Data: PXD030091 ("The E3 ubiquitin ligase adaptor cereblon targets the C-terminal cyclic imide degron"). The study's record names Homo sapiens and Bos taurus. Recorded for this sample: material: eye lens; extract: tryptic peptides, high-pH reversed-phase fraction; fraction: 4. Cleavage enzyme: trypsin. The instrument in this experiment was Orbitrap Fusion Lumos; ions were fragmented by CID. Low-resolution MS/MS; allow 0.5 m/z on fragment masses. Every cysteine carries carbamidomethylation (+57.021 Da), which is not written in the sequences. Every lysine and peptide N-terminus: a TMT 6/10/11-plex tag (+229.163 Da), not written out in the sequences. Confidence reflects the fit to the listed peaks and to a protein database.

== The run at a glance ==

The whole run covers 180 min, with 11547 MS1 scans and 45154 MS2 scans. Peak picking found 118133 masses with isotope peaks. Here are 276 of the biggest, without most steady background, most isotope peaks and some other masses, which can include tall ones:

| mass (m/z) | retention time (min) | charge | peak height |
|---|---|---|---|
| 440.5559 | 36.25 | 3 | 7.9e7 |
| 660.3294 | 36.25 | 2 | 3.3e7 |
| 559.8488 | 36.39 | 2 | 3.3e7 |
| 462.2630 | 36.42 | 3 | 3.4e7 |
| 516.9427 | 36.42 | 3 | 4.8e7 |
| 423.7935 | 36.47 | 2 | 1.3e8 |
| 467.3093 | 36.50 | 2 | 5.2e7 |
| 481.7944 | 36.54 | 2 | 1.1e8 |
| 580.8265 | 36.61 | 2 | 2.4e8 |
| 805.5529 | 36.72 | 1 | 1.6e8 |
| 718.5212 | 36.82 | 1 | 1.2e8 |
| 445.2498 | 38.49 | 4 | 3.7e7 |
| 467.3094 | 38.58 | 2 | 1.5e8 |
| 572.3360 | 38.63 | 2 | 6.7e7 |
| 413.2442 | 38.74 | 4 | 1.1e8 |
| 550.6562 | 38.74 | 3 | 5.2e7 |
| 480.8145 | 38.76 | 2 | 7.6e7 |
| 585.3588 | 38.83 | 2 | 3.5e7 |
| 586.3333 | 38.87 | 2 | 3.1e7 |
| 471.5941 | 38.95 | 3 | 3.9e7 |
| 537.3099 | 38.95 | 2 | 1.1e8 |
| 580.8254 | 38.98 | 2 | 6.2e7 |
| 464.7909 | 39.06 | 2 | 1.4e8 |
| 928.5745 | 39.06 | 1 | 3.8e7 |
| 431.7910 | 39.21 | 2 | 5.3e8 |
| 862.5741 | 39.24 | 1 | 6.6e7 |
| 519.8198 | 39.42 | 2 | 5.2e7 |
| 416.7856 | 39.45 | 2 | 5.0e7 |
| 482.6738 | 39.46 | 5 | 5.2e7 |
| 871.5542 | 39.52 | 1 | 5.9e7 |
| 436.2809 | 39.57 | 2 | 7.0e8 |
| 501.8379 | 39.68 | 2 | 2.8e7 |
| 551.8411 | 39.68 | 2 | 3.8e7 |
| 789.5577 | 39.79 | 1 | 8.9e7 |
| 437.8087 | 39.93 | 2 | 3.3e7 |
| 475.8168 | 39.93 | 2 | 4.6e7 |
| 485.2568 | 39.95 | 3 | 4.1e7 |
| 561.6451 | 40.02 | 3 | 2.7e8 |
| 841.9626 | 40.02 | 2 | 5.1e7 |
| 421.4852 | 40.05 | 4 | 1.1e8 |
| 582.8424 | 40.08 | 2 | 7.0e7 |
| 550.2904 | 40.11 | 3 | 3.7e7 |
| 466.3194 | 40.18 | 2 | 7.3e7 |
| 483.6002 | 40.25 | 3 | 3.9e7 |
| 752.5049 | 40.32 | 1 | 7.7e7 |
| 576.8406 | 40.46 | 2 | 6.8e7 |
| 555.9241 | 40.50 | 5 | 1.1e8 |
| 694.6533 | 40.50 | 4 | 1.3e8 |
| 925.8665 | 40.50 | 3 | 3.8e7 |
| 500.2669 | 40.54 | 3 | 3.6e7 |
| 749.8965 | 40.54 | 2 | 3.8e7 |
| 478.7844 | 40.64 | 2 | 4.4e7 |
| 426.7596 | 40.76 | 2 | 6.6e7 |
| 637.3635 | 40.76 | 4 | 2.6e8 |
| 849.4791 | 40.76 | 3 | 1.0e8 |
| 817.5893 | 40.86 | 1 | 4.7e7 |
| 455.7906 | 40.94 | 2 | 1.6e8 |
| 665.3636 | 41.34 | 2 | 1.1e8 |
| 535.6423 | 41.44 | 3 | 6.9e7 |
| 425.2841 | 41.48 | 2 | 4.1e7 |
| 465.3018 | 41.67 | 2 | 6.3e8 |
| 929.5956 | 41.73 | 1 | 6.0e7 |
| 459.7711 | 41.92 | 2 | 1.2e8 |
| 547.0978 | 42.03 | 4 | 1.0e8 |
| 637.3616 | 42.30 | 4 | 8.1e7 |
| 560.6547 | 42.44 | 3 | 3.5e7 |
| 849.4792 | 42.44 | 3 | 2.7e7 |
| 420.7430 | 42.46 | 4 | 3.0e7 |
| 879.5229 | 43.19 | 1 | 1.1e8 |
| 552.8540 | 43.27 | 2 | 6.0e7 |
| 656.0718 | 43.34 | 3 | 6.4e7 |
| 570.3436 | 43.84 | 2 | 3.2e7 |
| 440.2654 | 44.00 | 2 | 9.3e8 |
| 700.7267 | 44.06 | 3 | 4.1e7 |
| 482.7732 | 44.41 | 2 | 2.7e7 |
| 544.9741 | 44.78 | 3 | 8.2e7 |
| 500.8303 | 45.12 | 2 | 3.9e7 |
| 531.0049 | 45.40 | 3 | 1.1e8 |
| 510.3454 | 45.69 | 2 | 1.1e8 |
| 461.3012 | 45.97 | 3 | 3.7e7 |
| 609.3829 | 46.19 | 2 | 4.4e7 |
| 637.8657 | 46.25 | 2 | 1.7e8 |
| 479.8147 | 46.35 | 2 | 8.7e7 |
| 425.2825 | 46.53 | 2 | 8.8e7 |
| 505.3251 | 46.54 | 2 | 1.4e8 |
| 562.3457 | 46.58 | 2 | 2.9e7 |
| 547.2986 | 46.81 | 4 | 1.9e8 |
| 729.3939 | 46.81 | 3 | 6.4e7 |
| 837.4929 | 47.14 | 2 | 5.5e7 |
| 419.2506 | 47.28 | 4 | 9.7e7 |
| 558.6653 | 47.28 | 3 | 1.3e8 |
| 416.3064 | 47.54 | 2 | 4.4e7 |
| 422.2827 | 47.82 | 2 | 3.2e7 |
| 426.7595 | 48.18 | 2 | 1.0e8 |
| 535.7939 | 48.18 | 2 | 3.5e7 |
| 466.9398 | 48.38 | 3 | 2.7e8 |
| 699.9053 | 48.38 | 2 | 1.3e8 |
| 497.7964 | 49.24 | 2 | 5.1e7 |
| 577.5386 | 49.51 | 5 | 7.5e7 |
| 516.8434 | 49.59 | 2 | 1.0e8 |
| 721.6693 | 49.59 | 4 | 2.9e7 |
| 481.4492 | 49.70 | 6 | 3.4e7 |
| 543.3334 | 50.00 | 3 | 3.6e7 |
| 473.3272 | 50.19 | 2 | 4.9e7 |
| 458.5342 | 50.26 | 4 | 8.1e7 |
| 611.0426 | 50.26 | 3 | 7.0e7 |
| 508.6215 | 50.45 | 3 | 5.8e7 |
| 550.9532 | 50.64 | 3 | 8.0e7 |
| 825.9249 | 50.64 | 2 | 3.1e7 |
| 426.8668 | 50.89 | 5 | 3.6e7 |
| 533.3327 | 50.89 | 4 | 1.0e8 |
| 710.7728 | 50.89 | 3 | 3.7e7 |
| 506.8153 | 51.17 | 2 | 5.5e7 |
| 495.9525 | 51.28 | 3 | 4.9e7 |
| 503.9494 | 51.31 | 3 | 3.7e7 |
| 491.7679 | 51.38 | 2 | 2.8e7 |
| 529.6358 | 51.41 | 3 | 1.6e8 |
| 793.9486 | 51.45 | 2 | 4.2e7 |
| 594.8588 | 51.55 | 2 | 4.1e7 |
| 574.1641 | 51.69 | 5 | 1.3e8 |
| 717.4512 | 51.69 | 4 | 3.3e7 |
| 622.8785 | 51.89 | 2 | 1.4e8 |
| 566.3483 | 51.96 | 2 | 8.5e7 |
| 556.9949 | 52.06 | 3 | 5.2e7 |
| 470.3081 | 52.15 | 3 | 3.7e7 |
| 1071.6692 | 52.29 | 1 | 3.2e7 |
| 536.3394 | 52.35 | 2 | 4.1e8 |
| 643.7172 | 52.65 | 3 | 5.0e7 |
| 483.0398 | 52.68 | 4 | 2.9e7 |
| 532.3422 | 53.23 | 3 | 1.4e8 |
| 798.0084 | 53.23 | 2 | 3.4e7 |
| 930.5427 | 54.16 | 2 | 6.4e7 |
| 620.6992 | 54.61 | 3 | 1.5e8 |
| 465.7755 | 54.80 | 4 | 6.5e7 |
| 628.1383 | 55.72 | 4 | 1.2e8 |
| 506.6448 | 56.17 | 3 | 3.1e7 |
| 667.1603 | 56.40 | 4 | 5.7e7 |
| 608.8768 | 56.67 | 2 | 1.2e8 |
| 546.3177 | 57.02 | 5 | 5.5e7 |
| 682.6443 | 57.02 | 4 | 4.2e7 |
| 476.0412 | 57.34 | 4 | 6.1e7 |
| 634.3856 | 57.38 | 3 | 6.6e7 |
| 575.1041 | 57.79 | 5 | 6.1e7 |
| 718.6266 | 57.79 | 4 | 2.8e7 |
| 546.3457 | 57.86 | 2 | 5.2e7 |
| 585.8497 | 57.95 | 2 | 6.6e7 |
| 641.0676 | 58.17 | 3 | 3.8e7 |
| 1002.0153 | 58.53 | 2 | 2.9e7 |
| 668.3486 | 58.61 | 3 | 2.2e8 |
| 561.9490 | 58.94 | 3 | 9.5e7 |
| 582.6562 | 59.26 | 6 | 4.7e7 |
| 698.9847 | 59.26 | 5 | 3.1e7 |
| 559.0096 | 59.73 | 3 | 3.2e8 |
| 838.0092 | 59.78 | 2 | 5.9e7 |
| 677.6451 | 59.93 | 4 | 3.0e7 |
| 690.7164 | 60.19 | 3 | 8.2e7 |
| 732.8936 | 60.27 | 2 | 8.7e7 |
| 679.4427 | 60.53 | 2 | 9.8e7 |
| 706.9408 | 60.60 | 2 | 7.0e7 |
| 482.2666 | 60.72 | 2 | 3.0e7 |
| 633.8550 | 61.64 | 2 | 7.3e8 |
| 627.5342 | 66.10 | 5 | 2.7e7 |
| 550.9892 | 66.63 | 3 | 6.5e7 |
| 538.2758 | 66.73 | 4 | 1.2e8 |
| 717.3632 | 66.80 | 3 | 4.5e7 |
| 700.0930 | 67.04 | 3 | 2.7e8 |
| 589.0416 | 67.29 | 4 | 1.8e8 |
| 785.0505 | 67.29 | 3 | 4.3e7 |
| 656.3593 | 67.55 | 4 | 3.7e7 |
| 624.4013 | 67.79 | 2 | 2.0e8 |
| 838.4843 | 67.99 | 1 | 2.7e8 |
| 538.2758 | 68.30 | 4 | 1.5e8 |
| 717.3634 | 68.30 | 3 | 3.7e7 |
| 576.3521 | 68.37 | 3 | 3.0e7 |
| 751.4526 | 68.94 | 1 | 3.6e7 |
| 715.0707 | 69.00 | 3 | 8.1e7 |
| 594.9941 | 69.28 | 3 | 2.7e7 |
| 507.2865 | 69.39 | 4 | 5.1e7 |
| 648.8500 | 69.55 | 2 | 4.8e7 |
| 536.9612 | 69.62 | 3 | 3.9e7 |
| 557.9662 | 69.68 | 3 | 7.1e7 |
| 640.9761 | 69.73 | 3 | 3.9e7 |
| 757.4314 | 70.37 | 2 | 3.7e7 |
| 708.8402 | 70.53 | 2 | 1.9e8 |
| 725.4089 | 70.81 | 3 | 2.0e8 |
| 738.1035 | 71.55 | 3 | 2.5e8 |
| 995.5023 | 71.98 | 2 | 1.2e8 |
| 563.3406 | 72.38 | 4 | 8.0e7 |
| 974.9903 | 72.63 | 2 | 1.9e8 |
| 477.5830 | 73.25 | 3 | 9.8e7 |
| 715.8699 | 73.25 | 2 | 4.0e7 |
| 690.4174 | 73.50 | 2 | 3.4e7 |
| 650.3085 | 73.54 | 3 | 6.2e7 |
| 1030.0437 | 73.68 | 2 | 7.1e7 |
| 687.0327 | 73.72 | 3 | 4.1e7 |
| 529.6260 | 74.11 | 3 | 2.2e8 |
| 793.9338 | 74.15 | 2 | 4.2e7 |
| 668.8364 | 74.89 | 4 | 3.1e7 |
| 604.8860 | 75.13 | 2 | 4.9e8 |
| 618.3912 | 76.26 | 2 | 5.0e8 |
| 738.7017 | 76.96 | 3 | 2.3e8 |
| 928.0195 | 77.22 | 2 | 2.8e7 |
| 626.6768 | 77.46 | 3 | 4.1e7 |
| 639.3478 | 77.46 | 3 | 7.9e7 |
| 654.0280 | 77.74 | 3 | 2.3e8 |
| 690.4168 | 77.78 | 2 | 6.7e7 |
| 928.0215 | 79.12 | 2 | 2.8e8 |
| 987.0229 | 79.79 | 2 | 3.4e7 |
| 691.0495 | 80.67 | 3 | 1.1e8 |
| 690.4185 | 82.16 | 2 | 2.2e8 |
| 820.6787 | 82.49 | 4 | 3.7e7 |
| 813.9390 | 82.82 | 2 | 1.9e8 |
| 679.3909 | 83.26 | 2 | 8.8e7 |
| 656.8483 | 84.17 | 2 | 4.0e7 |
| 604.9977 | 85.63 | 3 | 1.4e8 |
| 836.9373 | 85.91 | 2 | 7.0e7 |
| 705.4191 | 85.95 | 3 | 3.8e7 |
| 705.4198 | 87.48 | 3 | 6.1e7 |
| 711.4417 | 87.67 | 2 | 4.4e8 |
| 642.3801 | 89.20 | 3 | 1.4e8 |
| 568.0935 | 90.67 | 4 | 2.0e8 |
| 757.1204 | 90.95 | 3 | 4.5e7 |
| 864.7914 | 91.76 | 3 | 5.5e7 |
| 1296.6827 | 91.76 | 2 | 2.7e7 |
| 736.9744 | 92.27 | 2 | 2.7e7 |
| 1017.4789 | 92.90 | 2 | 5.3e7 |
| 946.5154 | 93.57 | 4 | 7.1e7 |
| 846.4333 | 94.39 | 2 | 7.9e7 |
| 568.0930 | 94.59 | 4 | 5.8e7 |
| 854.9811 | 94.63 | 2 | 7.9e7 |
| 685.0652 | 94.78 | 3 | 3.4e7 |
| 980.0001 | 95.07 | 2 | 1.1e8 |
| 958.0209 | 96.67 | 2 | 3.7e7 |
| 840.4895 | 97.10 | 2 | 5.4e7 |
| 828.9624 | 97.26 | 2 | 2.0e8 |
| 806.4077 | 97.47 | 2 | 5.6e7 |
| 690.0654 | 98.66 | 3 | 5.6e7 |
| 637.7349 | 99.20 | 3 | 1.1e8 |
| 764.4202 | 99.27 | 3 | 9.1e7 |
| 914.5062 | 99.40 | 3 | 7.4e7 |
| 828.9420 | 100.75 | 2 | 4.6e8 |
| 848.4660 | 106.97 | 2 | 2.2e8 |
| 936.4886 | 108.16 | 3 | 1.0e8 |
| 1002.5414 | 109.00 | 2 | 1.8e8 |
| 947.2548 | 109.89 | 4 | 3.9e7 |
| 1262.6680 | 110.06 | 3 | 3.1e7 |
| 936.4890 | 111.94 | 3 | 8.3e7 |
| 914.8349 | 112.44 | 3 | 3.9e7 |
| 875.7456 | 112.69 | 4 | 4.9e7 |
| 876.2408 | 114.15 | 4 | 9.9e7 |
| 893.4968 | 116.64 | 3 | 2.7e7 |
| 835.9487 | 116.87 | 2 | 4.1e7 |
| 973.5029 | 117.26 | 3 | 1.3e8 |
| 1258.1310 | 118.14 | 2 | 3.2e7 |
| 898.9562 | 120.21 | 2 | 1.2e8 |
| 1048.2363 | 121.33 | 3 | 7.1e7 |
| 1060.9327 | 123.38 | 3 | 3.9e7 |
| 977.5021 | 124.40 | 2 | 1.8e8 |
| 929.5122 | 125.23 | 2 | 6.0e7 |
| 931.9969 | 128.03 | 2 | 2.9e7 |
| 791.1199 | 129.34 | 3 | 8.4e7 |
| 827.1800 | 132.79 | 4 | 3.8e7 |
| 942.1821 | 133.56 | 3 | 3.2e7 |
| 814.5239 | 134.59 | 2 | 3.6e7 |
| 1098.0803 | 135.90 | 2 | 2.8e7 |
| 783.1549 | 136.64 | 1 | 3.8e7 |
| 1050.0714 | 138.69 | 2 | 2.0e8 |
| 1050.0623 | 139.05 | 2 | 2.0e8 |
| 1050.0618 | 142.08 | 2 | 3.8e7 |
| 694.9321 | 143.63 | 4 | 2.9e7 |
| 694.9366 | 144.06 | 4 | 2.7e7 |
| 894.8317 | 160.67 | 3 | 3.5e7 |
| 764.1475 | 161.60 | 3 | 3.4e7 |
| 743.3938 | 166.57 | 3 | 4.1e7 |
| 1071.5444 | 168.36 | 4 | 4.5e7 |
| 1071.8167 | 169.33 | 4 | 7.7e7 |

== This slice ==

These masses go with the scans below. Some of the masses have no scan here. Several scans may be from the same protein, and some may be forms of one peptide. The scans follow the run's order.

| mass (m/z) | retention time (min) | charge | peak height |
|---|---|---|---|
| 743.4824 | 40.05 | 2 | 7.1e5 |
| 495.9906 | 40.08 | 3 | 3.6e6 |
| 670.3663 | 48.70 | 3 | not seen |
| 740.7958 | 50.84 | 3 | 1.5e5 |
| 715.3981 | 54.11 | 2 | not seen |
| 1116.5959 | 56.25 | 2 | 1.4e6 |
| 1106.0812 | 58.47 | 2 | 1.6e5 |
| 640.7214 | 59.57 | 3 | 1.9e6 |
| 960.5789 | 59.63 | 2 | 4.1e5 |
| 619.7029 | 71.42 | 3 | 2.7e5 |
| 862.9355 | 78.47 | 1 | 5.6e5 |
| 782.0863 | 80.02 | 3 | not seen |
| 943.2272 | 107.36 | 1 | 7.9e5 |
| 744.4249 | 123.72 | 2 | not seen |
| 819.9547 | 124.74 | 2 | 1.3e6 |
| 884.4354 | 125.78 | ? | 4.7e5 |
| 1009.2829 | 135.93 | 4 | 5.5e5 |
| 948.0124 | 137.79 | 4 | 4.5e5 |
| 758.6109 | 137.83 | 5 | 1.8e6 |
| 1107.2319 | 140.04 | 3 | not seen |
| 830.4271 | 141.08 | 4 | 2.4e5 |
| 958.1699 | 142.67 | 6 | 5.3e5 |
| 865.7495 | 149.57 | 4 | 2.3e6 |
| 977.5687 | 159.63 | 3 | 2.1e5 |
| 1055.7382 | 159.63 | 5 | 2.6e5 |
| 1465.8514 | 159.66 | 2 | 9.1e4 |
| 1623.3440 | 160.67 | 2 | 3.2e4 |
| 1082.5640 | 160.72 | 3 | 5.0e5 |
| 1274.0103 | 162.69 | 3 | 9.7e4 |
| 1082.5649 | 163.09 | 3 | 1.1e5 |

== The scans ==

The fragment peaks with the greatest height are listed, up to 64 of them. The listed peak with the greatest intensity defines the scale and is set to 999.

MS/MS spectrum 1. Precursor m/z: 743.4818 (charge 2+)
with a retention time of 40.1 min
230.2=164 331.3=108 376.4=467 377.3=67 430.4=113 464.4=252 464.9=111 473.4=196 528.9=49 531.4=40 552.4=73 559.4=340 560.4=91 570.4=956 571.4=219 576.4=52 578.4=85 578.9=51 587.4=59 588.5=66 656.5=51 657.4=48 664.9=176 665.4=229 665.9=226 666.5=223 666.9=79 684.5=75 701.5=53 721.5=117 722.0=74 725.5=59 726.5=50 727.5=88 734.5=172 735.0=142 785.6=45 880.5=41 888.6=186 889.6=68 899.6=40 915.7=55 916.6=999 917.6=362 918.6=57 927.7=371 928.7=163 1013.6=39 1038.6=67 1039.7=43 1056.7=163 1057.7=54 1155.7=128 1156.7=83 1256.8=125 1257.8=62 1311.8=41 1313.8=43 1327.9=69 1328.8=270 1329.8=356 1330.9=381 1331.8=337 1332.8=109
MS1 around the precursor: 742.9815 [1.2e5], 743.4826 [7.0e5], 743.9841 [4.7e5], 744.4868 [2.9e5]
Possible peptides:
- TVEKPPK (firm)
From: Spectrin beta chain (SPTBN1, A0A3Q1MXU7) (or a close relative)
Peak annotations:
ion	m/z
b1	331.3
y1	376.4
y1 M+1	377.3
b2	430.4
y4++	464.4
y2	473.4
y5++	528.9
a3	531.4
y3-H2O	552.4
b3	559.4
b3 M+1	560.4
y3	570.4
y3 M+1	571.4
y6++	578.4
prec-H2O++	734.5
a4	888.6
b4-NH3	899.6
b4	916.6
b4 M+1	917.6
y4	927.7
y4 M+1	928.7
b5	1013.6
y5-H2O	1038.6
y5	1056.7
y5 M+1	1057.7
y6	1155.7
y6 M+1	1156.7

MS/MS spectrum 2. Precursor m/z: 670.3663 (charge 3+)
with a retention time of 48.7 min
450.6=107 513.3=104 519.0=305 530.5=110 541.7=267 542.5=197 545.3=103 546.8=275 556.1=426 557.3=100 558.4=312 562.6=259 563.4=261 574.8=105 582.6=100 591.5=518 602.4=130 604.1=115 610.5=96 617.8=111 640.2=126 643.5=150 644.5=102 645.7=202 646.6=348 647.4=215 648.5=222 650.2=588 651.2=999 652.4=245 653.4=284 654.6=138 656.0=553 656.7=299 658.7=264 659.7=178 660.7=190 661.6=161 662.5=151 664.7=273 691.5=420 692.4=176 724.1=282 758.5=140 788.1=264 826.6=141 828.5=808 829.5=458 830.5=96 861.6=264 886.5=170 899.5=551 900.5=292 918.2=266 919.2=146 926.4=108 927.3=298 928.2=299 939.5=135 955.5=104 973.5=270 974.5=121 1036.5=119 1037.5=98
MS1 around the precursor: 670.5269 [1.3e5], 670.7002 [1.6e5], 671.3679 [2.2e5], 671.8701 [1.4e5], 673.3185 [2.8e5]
Possible peptides:
- QSLLSQSHAHQQFLR (firm)
From: Spectrin beta chain (SPTBN1, A0A3Q1MXU7)
Peak annotations:
ion	m/z
y8++	519.0
b8++	556.1
b3	558.4
y9++	562.6
y4	563.4
b9++	591.5
b4-H2O	653.4
y5	691.5
y5 M+1	692.4
b11++	724.1
b5	758.5
b12++	788.1
y14++	826.6
y6	828.5
y6 M+1	829.5
b13++	861.6
b6	886.5
y7	899.5
y7 M+1	900.5
b14++	918.2
b7	973.5
b7 M+1	974.5
y8	1036.5
y8 M+1	1037.5

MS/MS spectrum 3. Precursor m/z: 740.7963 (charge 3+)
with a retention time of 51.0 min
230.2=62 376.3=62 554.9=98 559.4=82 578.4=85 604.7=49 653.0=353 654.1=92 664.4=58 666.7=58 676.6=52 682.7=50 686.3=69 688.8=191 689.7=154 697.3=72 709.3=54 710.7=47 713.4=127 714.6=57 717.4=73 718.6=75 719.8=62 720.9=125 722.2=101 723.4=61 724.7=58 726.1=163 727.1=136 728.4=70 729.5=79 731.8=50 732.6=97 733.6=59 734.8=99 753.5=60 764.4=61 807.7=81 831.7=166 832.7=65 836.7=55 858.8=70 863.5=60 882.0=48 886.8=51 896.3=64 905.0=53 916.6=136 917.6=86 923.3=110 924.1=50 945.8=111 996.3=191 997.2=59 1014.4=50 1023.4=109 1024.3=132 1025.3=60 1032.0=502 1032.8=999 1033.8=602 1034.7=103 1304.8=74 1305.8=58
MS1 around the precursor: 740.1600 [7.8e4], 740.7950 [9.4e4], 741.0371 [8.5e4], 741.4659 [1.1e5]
Relative to scan 1, the neutral mass is about 734.42 Da heavier. The peaks in common include that scan's b3, b4 and y1. Moved by the same mass, divided by the ion's charge: that scan's y3 to 1304.8 (y7 here), y4++ to 831.7 (y8++ here), y5++ to 896.3 (y9++ here), y6++ to 945.8 (y10++ here).
Possible peptides:
- TVEKPPKFTEK (firm)
From: Spectrin beta chain (SPTBN1, A0A3Q1MXU7) (or a close relative)
Peak annotations:
ion	m/z
y1	376.3
y8+++	554.9
b3	559.4
y6++	604.7
y7++	653.0
y4	753.5
y8++	831.7
b9++	858.8
y9++	896.3
b4	916.6
b4 M+1	917.6
b10++	923.3
y10++	945.8
y7	1304.8
y7 M+1	1305.8

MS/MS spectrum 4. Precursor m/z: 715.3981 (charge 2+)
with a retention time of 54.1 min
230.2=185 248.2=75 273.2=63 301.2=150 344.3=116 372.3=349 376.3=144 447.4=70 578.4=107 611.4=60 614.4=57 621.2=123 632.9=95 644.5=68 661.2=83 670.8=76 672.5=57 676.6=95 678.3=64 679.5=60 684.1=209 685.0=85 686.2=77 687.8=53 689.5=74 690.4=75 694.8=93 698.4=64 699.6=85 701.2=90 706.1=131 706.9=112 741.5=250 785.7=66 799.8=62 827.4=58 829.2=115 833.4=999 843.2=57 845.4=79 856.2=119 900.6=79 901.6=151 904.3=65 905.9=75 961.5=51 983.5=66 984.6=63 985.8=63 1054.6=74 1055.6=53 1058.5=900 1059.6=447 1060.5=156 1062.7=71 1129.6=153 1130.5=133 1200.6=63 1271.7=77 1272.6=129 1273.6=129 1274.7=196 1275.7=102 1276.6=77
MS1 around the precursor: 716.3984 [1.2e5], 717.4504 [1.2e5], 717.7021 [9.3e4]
Possible peptides:
- AAPGYYMAK (firm)
From: Glycogen phosphorylase, liver form (PYGL, Q0VCM4)
Peak annotations:
ion	m/z
a1	273.2
b1	301.2
a2	344.3
b2	372.3
y1	376.3
y2	447.4
y3	578.4
b5	689.5
y4	741.5
y6	961.5
b7	983.5
b8	1054.6
b8 M+1	1055.6
y7	1058.5
y7 M+1	1059.6
y8	1129.6
y8 M+1	1130.5

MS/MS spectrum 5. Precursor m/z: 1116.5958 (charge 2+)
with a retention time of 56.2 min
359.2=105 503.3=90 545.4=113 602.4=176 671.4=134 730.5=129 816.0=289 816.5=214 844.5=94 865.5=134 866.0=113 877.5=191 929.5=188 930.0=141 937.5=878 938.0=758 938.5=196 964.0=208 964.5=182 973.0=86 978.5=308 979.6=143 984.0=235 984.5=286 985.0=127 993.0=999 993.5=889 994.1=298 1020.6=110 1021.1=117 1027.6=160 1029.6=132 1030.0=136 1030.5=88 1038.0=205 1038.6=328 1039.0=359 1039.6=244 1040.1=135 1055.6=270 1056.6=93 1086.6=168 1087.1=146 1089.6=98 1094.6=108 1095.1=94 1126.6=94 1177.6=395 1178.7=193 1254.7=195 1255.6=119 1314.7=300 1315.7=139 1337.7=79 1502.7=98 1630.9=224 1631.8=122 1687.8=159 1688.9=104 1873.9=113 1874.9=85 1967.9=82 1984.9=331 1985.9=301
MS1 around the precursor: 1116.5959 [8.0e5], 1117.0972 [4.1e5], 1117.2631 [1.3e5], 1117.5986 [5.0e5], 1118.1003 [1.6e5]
Possible peptides: no reliable match

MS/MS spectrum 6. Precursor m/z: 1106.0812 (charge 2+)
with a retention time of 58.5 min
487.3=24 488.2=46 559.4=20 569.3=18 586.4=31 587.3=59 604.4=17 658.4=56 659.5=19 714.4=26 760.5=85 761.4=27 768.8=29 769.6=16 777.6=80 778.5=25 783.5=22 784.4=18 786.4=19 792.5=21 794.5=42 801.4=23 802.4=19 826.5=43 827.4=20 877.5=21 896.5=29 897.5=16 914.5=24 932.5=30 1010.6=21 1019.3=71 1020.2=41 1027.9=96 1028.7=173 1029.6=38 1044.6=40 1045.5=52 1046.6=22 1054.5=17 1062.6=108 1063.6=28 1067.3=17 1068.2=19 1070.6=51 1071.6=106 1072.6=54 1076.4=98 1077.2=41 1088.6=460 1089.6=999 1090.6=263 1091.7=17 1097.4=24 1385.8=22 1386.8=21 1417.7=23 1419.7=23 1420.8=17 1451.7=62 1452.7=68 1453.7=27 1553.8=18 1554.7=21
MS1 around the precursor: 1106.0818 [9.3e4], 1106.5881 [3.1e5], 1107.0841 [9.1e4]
Possible peptides:
- RSQGTCDSAAAMSGILK (tentative)
From: Cysteine and serine rich nuclear protein 3 (CSRNP3, A0A3Q1LY30), if the peptide is right
Peak annotations:
ion	m/z
b4	658.4
y6	877.5
y12	1452.7
y12 M+1	1453.7

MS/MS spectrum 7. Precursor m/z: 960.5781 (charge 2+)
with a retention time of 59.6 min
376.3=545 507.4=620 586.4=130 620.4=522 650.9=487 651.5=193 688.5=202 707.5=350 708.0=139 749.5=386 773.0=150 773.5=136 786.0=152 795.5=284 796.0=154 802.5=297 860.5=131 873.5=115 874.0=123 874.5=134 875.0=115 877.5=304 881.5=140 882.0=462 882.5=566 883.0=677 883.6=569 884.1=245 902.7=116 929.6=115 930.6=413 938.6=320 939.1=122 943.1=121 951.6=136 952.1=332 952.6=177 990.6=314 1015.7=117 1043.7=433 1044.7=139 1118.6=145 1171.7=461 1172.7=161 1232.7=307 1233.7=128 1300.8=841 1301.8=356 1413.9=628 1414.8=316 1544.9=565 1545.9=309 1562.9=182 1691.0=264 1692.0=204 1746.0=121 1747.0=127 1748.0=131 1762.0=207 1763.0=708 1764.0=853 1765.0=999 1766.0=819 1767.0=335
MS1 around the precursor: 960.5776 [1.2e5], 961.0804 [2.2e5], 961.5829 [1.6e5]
Possible peptides:
- TKNQLQEIMK (firm)
From: Annexin A8 (ANXA8, Q95L54)
Peak annotations:
ion	m/z
y1	376.3
y2	507.4
b6++	586.4
y3	620.4
b7++	650.9
b2	688.5
b8++	707.5
y4	749.5
b9++	773.0
y9++	795.5
b3	802.5
y5-NH3	860.5
y5	877.5
a4	902.7
b4	930.6
prec-H2O++	952.1
prec-NH3++	952.6
y6	990.6
a5	1015.7
b5	1043.7
b5 M+1	1044.7
y7	1118.6
b6	1171.7
b6 M+1	1172.7
y8	1232.7
y8 M+1	1233.7
b7	1300.8
b7 M+1	1301.8
b8	1413.9
b8 M+1	1414.8
b9	1544.9
b9 M+1	1545.9

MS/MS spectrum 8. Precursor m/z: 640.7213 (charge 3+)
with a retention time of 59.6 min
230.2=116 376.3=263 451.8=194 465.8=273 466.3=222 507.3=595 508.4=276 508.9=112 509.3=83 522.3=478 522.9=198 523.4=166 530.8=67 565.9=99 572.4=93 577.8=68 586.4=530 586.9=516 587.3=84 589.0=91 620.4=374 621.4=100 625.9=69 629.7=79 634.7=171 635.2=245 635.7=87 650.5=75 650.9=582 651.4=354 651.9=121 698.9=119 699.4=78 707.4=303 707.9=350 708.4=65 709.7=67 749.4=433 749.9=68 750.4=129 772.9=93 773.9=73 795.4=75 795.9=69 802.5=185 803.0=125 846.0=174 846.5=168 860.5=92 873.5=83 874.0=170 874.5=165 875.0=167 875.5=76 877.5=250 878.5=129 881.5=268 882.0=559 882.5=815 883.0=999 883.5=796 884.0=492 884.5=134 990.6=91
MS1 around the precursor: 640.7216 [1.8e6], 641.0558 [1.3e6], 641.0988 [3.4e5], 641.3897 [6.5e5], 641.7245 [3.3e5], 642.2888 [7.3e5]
The same neutral mass as scan 7, at another charge and at about the same time. The peaks in common include scan 7's b9++, y1, y2, y3, y4, y5, y6 and y9++.
Possible peptides:
- TKNQLQEIMK (firm)
From: Annexin A8 (ANXA8, Q95L54)
Peak annotations:
ion	m/z
y1	376.3
b4++	465.8
y2	507.3
b5++	522.3
y9+++	530.8
b6++	586.4
y3	620.4
y3 M+1	621.4
prec-H2O+++	634.7
b7++	650.9
b8++	707.9
y4	749.4
b9++	772.9
y9++	795.4
b3	802.5
y5-NH3	860.5
y5	877.5
y5 M+1	878.5
y6	990.6

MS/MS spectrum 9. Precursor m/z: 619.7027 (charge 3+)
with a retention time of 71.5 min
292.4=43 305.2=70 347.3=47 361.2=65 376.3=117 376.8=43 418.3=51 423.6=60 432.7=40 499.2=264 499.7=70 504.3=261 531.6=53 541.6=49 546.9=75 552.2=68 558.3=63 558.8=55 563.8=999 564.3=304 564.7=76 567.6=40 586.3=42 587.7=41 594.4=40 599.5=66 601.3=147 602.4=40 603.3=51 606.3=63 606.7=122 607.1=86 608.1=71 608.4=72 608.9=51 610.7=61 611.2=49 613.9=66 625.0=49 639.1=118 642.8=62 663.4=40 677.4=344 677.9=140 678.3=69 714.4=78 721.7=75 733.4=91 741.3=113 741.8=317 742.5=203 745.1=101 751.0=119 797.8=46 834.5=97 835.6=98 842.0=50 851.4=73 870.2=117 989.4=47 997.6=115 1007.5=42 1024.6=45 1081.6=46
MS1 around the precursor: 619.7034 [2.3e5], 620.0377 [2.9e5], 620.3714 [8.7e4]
Possible peptides:
- HLQIIYEINQK (firm)
From: Glycogen phosphorylase, liver form (PYGL, Q0VCM4)
Peak annotations:
ion	m/z
b4++	361.2
y1	376.3
b6++	499.2
y2	504.3
b7++	563.8
y3-NH3	601.3
y3-NH3 M+1	602.4
b3	608.4
b9++	677.4
y4-NH3	714.4
b10++	741.8
b5	834.5
b6	997.6

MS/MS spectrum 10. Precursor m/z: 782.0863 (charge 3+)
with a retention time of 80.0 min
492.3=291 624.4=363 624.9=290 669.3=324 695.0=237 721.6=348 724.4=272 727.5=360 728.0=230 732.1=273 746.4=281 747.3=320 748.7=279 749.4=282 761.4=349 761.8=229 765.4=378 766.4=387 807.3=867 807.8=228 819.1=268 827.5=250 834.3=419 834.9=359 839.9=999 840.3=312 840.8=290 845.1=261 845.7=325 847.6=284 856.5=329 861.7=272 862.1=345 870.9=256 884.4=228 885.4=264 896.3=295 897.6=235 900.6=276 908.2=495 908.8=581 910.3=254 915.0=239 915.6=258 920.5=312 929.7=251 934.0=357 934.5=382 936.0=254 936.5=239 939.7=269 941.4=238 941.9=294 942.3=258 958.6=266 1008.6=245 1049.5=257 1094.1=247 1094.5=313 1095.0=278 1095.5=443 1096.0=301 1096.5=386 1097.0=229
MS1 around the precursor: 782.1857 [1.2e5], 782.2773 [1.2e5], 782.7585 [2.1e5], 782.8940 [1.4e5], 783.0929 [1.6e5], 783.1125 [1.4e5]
Possible peptides: no reliable match

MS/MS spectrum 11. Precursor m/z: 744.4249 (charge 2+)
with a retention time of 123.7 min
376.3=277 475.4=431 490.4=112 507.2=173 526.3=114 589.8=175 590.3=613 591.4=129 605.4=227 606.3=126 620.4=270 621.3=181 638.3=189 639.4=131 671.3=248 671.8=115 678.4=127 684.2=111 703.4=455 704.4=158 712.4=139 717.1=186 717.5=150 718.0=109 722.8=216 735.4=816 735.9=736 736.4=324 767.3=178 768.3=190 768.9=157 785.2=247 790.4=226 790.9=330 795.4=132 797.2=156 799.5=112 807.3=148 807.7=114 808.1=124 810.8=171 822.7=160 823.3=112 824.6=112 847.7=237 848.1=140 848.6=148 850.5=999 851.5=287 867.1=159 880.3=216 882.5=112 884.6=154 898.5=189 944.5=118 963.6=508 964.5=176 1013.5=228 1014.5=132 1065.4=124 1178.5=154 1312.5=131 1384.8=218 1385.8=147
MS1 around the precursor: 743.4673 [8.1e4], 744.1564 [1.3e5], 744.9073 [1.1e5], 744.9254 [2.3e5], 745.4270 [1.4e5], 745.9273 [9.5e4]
Possible peptides:
- FPHSSPMVK (firm)
From: Diacylglycerol kinase beta (DGKB, Q9Y6T7, Homo sapiens)
Peak annotations:
ion	m/z
y1	376.3
y2	475.4
y4	703.4
y4 M+1	704.4
prec-H2O++	735.4
b5-H2O	767.3
y5	790.4
b6	882.5
b7	1013.5
b7 M+1	1014.5

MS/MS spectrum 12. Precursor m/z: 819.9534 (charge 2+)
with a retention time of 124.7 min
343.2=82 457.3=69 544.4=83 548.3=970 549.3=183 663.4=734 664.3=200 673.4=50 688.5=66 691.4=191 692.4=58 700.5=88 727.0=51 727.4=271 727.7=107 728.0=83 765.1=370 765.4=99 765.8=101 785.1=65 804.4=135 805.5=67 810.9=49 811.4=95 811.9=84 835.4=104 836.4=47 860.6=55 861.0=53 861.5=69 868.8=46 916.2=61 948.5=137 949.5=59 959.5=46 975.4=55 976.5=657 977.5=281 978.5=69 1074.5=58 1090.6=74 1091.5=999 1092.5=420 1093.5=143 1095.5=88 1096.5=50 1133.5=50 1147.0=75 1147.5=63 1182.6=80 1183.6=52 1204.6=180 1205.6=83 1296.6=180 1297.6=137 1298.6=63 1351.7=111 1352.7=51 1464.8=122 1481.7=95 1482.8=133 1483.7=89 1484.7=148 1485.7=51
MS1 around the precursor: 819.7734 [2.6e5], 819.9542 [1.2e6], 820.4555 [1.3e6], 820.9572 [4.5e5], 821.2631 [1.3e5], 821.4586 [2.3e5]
Possible peptides:
- LNSFLGDDIFLR (firm)
From: Glycogen phosphorylase, liver form (PYGL, Q0VCM4)
Peak annotations:
ion	m/z
b1	343.2
b2	457.3
b3	544.4
y4	548.3
y4 M+1	549.3
y5	663.4
y5 M+1	664.3
b4-H2O	673.4
b4	691.4
b4 M+1	692.4
b5	804.4
b5 M+1	805.5
prec-H2O++	810.9
prec-NH3++	811.9
y7	835.4
y7 M+1	836.4
b6	861.5
y8	948.5
y8 M+1	949.5
b7-NH3	959.5
b7	976.5
b7 M+1	977.5
b8-NH3	1074.5
b8	1091.5
b8 M+1	1092.5
y9	1095.5
y9 M+1	1096.5
y10	1182.6
y10 M+1	1183.6
b9	1204.6
b9 M+1	1205.6
y11	1296.6
y11 M+1	1297.6
b10	1351.7
b10 M+1	1352.7
b11	1464.8

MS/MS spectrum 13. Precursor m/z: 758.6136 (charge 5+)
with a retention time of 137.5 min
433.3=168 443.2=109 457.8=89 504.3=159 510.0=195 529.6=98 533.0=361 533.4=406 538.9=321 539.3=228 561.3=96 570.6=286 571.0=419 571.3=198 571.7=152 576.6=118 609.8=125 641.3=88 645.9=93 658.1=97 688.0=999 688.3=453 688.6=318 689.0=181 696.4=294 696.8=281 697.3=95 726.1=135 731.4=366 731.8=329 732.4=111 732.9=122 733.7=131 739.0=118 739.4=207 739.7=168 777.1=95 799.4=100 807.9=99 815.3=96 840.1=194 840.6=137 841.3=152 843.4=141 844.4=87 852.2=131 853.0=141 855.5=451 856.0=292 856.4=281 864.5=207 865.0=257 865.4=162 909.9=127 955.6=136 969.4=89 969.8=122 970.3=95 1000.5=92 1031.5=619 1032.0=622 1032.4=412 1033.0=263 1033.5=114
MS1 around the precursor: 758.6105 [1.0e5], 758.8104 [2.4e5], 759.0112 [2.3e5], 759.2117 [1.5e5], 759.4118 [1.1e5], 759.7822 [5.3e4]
Possible peptides:
- IKVDEFVTHSLPFDQINEAFDLMHAGK (firm)
From: Alcohol dehydrogenase class-3 (ADH5, Q3ZC42)
Peak annotations:
ion	m/z
y2	433.3
b4++	457.8
y3	504.3
y4	641.3
y16+++	688.0
y11++	731.4
y13++	852.2
y7	1000.5
y16++	1032.0

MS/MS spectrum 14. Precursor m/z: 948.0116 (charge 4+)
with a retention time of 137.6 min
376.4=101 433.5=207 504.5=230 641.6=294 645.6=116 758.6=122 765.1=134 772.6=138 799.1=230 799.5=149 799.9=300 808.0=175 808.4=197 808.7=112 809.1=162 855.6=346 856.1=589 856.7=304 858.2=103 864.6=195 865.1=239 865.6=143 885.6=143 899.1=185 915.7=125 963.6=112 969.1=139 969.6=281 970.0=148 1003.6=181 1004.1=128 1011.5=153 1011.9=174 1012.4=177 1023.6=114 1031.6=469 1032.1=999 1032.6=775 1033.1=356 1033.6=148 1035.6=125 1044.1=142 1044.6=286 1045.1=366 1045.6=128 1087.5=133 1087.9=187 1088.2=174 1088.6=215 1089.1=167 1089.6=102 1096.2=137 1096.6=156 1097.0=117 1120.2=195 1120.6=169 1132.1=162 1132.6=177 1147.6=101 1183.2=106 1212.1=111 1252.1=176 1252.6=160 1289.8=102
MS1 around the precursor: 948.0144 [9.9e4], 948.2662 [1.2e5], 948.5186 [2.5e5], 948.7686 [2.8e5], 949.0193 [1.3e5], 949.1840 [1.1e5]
Same neutral mass as scan 13, in a different charge state and at about the same time. Shared peaks include that scan's y2, y3, y4 and y16++.
Possible peptides:
- IKVDEFVTHSLPFDQINEAFDLMHAGK (firm)
From: Alcohol dehydrogenase class-3 (ADH5, Q3ZC42)
Peak annotations:
ion	m/z
y1	376.4
y2	433.5
y3	504.5
y4	641.6
b7++	645.6
y5	772.6
b3	799.9
y6	885.6
y16++	1031.6
b14++	1044.1
y17++	1088.2
y8	1147.6
b7	1289.8

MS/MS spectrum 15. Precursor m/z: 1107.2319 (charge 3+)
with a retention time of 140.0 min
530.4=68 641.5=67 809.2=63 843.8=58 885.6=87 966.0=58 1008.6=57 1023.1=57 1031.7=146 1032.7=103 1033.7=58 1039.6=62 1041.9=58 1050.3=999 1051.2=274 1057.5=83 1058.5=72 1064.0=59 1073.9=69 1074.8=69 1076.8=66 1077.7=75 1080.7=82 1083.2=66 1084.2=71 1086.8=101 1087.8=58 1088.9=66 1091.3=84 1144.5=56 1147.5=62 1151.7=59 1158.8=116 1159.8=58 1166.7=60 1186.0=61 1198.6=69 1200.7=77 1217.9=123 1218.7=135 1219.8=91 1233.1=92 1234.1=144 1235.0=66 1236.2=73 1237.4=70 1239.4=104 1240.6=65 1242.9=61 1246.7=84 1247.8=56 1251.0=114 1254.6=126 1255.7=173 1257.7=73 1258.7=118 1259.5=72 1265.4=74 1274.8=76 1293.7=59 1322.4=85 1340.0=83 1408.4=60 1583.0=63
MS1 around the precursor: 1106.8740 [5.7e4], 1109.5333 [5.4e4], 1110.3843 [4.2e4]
Possible peptides:
- VDEFVTHSLPFDQINEAFDLMHAGK with an M+1 precursor (fair)
- VDEFVTHSLPFDQIN(+0.98)EAFDLMHAGK (speculative)
- VDEFVTHSLPFDQ(+0.98)INEAFDLMHAGK (speculative)
A deamidated peptide is hard to tell from a heavier isotope of the unmodified one.
From: Alcohol dehydrogenase class-3 (ADH5, Q3ZC42)
Peak annotations, taking the likeliest candidate:
ion	m/z
y4	641.5
b12++	809.2
y6	885.6
y16++	1031.7
b7-H2O	1039.6
b7	1057.5
b17++	1086.8
b8	1144.5
y8	1147.5
b19++	1217.9
y9	1218.7
y9 M+1	1219.8
y20++	1251.0
b9	1257.7
b21++	1340.0
b22++	1408.4

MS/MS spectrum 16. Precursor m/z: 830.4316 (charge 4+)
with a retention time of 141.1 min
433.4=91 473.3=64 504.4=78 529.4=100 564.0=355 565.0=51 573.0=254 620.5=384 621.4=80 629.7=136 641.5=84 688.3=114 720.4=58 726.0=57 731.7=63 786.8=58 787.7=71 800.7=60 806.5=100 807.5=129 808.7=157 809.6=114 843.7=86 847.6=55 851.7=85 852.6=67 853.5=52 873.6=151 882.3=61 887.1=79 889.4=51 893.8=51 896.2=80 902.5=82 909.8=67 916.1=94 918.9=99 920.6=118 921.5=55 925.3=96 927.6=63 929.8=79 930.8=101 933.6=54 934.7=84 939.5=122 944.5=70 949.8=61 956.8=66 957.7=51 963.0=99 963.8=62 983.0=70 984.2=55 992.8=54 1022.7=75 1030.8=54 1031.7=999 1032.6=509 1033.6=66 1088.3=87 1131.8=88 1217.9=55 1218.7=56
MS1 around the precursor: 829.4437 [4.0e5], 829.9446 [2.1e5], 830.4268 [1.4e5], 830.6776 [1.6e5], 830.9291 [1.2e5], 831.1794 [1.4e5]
Compared with scan 14, the neutral mass is about 470.32 Da lighter. The peaks in common include scan 14's y2, y3, y4, y16++ and y17++.
Possible peptides:
- VDEFVTHSLPFDQINEAFDLMHAGK (good)
From: Alcohol dehydrogenase class-3 (ADH5, Q3ZC42)
Peak annotations:
ion	m/z
y2	433.4
y3	504.4
b7++	529.4
b8-H2O++	564.0
b8++	573.0
b9++	629.7
y4	641.5
y16+++	688.3
b4	720.4
b6-H2O	902.5
y14++	909.8
b6	920.6
b6 M+1	921.5
b14++	929.8
b22+++	939.5
b23+++	963.0
y15++	983.0
y16++	1031.7
y17++	1088.3
y18++	1131.8
b19++	1217.9
y9	1218.7

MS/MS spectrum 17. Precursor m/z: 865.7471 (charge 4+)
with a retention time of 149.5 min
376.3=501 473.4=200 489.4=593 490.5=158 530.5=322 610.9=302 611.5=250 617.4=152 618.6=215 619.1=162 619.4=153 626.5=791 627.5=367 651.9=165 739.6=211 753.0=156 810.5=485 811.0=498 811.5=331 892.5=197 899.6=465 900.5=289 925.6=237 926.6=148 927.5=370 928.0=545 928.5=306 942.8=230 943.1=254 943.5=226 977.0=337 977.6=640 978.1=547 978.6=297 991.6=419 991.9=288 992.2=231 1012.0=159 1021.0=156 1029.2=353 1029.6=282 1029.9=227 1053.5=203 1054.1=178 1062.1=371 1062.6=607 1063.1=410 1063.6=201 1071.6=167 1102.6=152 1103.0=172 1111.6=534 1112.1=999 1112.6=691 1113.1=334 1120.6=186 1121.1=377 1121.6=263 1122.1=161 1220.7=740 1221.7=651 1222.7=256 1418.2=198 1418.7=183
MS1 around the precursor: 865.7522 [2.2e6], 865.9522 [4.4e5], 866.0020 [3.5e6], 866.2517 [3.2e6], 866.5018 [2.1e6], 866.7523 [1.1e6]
Possible peptides:
- GAEILADTFKDYAVSTVPVVDALHLK (firm)
From: N(G),N(G)-dimethylarginine dimethylaminohydrolase 1 (DDAH1, P56965)
Peak annotations:
ion	m/z
y1	376.3
y2	489.4
y2 M+1	490.5
y9++	610.9
y3	626.5
y3 M+1	627.5
y4	739.6
b10++	753.0
y5	810.5
b7	899.6
b7 M+1	900.5
y6	925.6
y6 M+1	926.6
b13++	928.0
b14++	977.0
b24+++	991.6
y23+++	992.2
b15++	1021.0
b16++	1071.6
b17++	1121.1
y9	1220.7
y9 M+1	1221.7
b23++	1418.2

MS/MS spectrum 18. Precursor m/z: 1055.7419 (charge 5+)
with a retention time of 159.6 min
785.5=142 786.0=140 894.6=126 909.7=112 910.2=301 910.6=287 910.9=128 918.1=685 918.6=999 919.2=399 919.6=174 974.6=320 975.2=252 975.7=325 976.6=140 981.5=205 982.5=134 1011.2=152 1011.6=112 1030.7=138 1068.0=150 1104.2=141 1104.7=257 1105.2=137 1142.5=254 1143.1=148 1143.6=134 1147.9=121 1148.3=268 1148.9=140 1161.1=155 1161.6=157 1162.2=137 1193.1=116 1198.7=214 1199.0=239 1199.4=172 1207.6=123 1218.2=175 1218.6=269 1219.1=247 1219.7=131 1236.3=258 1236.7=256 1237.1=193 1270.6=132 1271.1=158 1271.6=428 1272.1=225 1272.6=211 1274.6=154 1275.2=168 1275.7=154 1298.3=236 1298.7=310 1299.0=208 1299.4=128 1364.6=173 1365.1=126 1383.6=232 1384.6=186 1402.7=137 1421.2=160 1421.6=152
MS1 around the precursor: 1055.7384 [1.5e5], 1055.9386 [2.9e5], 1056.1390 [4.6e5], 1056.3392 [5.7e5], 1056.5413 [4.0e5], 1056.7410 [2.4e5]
Possible peptides:
- MFSEADACELWIDEKEQWLNNMQIPEKLEDLEVIQHR (good)
From: Spectrin beta chain (SPTBN1, A0A3Q1MXU7)
Peak annotations:
ion	m/z
y7	894.6
b6	910.2
y13++	918.1
y14++	974.6
b7	981.5
b7 M+1	982.5
y18++	1218.2
b9	1270.6
y19++	1274.6
b10	1383.6
b10 M+1	1384.6

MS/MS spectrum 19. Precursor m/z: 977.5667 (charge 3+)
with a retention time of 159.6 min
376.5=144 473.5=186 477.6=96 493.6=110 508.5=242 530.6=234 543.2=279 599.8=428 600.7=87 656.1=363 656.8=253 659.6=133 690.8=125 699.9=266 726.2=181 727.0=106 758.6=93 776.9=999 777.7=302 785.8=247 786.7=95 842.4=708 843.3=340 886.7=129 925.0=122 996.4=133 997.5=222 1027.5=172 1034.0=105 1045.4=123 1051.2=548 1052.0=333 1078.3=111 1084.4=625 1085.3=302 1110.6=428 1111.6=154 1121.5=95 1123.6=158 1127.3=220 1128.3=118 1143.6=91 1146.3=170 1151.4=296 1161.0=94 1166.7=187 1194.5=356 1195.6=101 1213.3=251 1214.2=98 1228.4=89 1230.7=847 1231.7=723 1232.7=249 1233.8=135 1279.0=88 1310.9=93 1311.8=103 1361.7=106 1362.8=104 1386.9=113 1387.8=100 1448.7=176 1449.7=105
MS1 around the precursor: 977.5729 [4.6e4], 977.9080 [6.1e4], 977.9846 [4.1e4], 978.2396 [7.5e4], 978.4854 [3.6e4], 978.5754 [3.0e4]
Possible peptides:
- LNTSIQVVLLSATMPTDVLEVTK (good)
From: Eukaryotic initiation factor 4A-II (EIF4A2, Q3SZ65)
Peak annotations:
ion	m/z
y1	376.5
y2	477.6
b10++	656.1
b11++	699.9
b5 or y12-H2O++	758.6
b13++	785.8
b6	886.7
b8	1084.4
b8 M+1	1085.3
y19++	1143.6
y9	1230.7
y9 M+1	1231.7
b10	1310.9
y10	1361.7
y10 M+1	1362.8

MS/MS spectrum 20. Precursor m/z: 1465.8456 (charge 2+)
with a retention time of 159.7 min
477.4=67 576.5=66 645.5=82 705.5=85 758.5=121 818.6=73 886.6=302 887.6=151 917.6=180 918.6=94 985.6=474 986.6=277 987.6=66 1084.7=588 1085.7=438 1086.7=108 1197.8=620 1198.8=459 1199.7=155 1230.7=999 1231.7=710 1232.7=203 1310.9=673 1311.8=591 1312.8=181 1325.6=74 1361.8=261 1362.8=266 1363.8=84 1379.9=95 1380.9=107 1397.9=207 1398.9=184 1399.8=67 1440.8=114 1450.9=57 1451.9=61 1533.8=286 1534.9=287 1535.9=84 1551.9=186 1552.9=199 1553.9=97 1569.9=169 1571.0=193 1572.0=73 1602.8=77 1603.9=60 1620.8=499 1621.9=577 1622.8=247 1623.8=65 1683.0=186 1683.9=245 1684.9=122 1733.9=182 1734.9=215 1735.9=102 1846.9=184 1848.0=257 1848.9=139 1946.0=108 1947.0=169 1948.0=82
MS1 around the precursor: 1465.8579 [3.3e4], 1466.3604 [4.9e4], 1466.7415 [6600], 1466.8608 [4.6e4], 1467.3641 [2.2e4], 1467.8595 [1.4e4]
Same neutral mass as scan 19, in a different charge state and at about the same time. Recurring here: that scan's b6, b8, b10, y2, y9 and y10.
Possible peptides:
- LNTSIQVVLLSATMPTDVLEVTK (firm)
From: Eukaryotic initiation factor 4A-II (EIF4A2, Q3SZ65)
Peak annotations:
ion	m/z
y2	477.4
y3	576.5
b4	645.5
y4	705.5
b5	758.5
y5	818.6
b6	886.6
b6 M+1	887.6
y6	917.6
y6 M+1	918.6
b7	985.6
b7 M+1	986.6
b8	1084.7
b8 M+1	1085.7
b9	1197.8
b9 M+1	1198.8
y9	1230.7
y9 M+1	1231.7
b10	1310.9
b10 M+1	1311.8
y10	1361.8
y10 M+1	1362.8
b11-H2O	1379.9
b11-NH3	1380.9
b11	1397.9
b11 M+1	1398.9
b12-H2O	1450.9
b12-NH3	1451.9
y12	1533.8
y12 M+1	1534.9
b13-H2O	1551.9
b13-NH3	1552.9
b13-NH3 M+1	1553.9
b13	1569.9
b13 M+1	1571.0
y13-H2O	1602.8
y13	1620.8
y13 M+1	1621.9
b14-H2O	1683.0
b14-NH3	1683.9
b14-NH3 M+1	1684.9
y14	1733.9
y14 M+1	1734.9
y15	1846.9
y15 M+1	1848.0
y16	1946.0

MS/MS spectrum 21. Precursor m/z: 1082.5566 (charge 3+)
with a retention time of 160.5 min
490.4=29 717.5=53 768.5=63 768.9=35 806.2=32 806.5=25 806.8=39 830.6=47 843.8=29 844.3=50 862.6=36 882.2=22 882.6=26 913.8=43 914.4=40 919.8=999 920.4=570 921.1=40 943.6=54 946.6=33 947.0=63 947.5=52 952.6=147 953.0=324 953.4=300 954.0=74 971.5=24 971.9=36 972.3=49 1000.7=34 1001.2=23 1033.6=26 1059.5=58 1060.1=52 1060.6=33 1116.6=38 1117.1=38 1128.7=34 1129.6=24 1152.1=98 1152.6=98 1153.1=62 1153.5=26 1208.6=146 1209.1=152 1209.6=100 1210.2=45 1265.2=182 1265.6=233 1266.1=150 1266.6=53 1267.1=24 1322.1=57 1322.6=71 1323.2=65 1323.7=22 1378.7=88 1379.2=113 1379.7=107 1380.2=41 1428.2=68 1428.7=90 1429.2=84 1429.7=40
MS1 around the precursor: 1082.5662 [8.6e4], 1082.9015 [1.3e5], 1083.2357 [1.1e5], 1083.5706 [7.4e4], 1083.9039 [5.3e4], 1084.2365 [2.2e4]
Possible peptides:
- TLSSMIMEDTSGDYKNALLNLVGSDL (good)
From: Annexin A8 (ANXA8, Q95L54)
Peak annotations:
ion	m/z
y5	490.4
y7	717.5
y8	830.6
b6	862.6
y14++	882.6
y9	943.6
b15++	1059.5
b16++	1116.6
y11	1128.7
y11 M+1	1129.6
b17++	1152.1
b18++	1208.6
b19++	1265.6
b20++	1322.1
b21++	1379.2
b22++	1428.7

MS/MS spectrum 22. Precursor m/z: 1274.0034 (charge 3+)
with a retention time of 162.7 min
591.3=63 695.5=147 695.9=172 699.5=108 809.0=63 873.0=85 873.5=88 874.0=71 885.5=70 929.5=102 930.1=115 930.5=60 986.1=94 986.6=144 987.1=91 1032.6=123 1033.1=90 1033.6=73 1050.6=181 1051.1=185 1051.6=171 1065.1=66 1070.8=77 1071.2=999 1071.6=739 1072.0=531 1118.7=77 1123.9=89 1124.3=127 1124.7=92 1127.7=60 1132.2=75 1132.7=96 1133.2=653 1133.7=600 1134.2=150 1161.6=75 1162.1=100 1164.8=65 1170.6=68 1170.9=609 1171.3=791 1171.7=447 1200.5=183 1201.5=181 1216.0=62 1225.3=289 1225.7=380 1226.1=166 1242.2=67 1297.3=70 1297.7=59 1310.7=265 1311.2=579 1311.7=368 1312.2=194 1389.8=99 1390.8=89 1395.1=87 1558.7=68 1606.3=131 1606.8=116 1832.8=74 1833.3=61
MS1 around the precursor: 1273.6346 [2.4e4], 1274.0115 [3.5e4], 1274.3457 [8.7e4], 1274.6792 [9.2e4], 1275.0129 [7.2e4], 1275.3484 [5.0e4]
Possible peptides:
- EINLWFKPEELIEYKPCAFDWIYE (good)
From: Nucleoside diphosphate kinase B (NME2, Q3T0Q4)
Peak annotations:
ion	m/z
b7++	695.5
b4	699.5
b10++	873.0
b5	885.5
b11++	929.5
b12++	986.6
b6	1032.6
b13++	1050.6
b20+++	1071.2
b14++	1132.2
b21+++	1133.2
b22+++	1170.9
y9	1200.5
y17++	1216.0
b23+++	1225.3
b15++	1311.2
b7	1389.8
b7 M+1	1390.8
y18++	1395.1
b20++	1606.3
y12-NH3	1832.8

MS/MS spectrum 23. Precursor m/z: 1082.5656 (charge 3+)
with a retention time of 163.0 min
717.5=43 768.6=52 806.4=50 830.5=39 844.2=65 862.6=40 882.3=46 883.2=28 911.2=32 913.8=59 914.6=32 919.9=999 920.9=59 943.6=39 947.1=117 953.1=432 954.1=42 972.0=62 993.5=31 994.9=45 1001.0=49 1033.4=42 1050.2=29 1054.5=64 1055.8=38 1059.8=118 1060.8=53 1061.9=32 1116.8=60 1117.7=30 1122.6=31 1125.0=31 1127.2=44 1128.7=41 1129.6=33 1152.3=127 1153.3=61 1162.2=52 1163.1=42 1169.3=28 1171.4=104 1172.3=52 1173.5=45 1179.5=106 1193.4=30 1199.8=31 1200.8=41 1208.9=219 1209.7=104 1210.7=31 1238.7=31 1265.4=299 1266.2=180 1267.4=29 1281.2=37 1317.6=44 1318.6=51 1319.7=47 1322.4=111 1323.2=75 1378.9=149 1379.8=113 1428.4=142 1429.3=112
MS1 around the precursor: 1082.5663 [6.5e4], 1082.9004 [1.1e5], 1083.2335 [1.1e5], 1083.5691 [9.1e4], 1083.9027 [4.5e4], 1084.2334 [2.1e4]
Same precursor as scan 21, but 2 min later. Recurring here: scan 21's b19++, b20++, b21++, b22++, y7, y8, y9 and y11.
Possible peptides:
- TLSSMIMEDTSGDYKNALLNLVGSDL (good)
From: Annexin A8 (ANXA8, Q95L54)
Peak annotations:
ion	m/z
y7	717.5
y8	830.5
b6	862.6
y9	943.6
b7	993.5
b15++	1059.8
b8	1122.6
y19++	1127.2
y11	1128.7
y11 M+1	1129.6
b17++	1152.3
b18++	1208.9
b19++	1265.4
b20++	1322.4
b21++	1378.9
b22++	1428.4

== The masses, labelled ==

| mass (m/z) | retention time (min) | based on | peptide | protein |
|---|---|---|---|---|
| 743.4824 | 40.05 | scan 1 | TVEKPPK | SPTBN1 (or a close relative) |
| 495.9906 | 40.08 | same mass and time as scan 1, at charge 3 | TVEKPPK | SPTBN1 (or a close relative) |
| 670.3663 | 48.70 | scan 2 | QSLLSQSHAHQQFLR | SPTBN1 |
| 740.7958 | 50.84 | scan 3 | TVEKPPKFTEK | SPTBN1 (or a close relative) |
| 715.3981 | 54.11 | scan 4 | AAPGYYMAK | PYGL |
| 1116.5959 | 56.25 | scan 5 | no label | - |
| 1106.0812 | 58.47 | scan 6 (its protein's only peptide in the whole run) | RSQGTCDSAAAMSGILK (only a guess) | CSRNP3, if the peptide is right (rests on one peptide) |
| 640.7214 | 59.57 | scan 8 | TKNQLQEIMK | ANXA8 |
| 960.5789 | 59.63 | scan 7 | TKNQLQEIMK | ANXA8 |
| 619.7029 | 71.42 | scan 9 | HLQIIYEINQK | PYGL |
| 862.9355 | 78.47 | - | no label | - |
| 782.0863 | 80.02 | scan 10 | no label | - |
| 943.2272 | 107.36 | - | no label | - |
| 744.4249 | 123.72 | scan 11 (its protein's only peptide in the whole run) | FPHSSPMVK | DGKB (rests on one peptide) |
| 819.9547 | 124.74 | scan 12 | LNSFLGDDIFLR | PYGL |
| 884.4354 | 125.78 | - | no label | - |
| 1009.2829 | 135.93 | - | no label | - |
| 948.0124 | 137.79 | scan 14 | IKVDEFVTHSLPFDQINEAFDLMHAGK | ADH5 |
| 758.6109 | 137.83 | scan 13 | IKVDEFVTHSLPFDQINEAFDLMHAGK | ADH5 |
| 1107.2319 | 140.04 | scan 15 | VDEFVTHSLPFDQINEAFDLMHAGK with an M+1 precursor (uncertain) | ADH5 |
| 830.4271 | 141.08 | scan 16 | VDEFVTHSLPFDQINEAFDLMHAGK | ADH5 |
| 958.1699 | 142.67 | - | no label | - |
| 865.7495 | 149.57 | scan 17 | GAEILADTFKDYAVSTVPVVDALHLK | DDAH1 |
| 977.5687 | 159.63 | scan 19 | LNTSIQVVLLSATMPTDVLEVTK | EIF4A2 |
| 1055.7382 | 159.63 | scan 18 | MFSEADACELWIDEKEQWLNNMQIPEKLEDLEVIQHR | SPTBN1 |
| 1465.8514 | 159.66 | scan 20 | LNTSIQVVLLSATMPTDVLEVTK | EIF4A2 |
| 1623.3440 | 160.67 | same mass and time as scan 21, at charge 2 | TLSSMIMEDTSGDYKNALLNLVGSDL | ANXA8 |
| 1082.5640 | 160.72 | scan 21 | TLSSMIMEDTSGDYKNALLNLVGSDL | ANXA8 |
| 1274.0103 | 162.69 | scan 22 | EINLWFKPEELIEYKPCAFDWIYE | NME2 |
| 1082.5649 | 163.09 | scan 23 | TLSSMIMEDTSGDYKNALLNLVGSDL | ANXA8 |

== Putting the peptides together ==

- Scans 1, 2, 3 and 18: 4 peptides of Spectrin beta chain (SPTBN1, A0A3Q1MXU7). These scans cover residues 349-359, 854-890 and 1162-1176 of its 2363 residues. 2 of the peptides could also come from a close relative.
- Scans 4, 9 and 12: 3 peptides of Glycogen phosphorylase, liver form (PYGL, Q0VCM4). These scans cover residues 400-410, 522-533 and 610-618 of its 851 residues.
- Scans 7, 8, 21 and 23: 2 peptides of Annexin A8 (ANXA8, Q95L54). These scans cover residues 124-133 and 302-327 of its 327 residues.
- Scans 13, 14, 15 and 16: 2 peptides of Alcohol dehydrogenase class-3 (ADH5, Q3ZC42). These scans cover residues 340-366 of its 374 residues.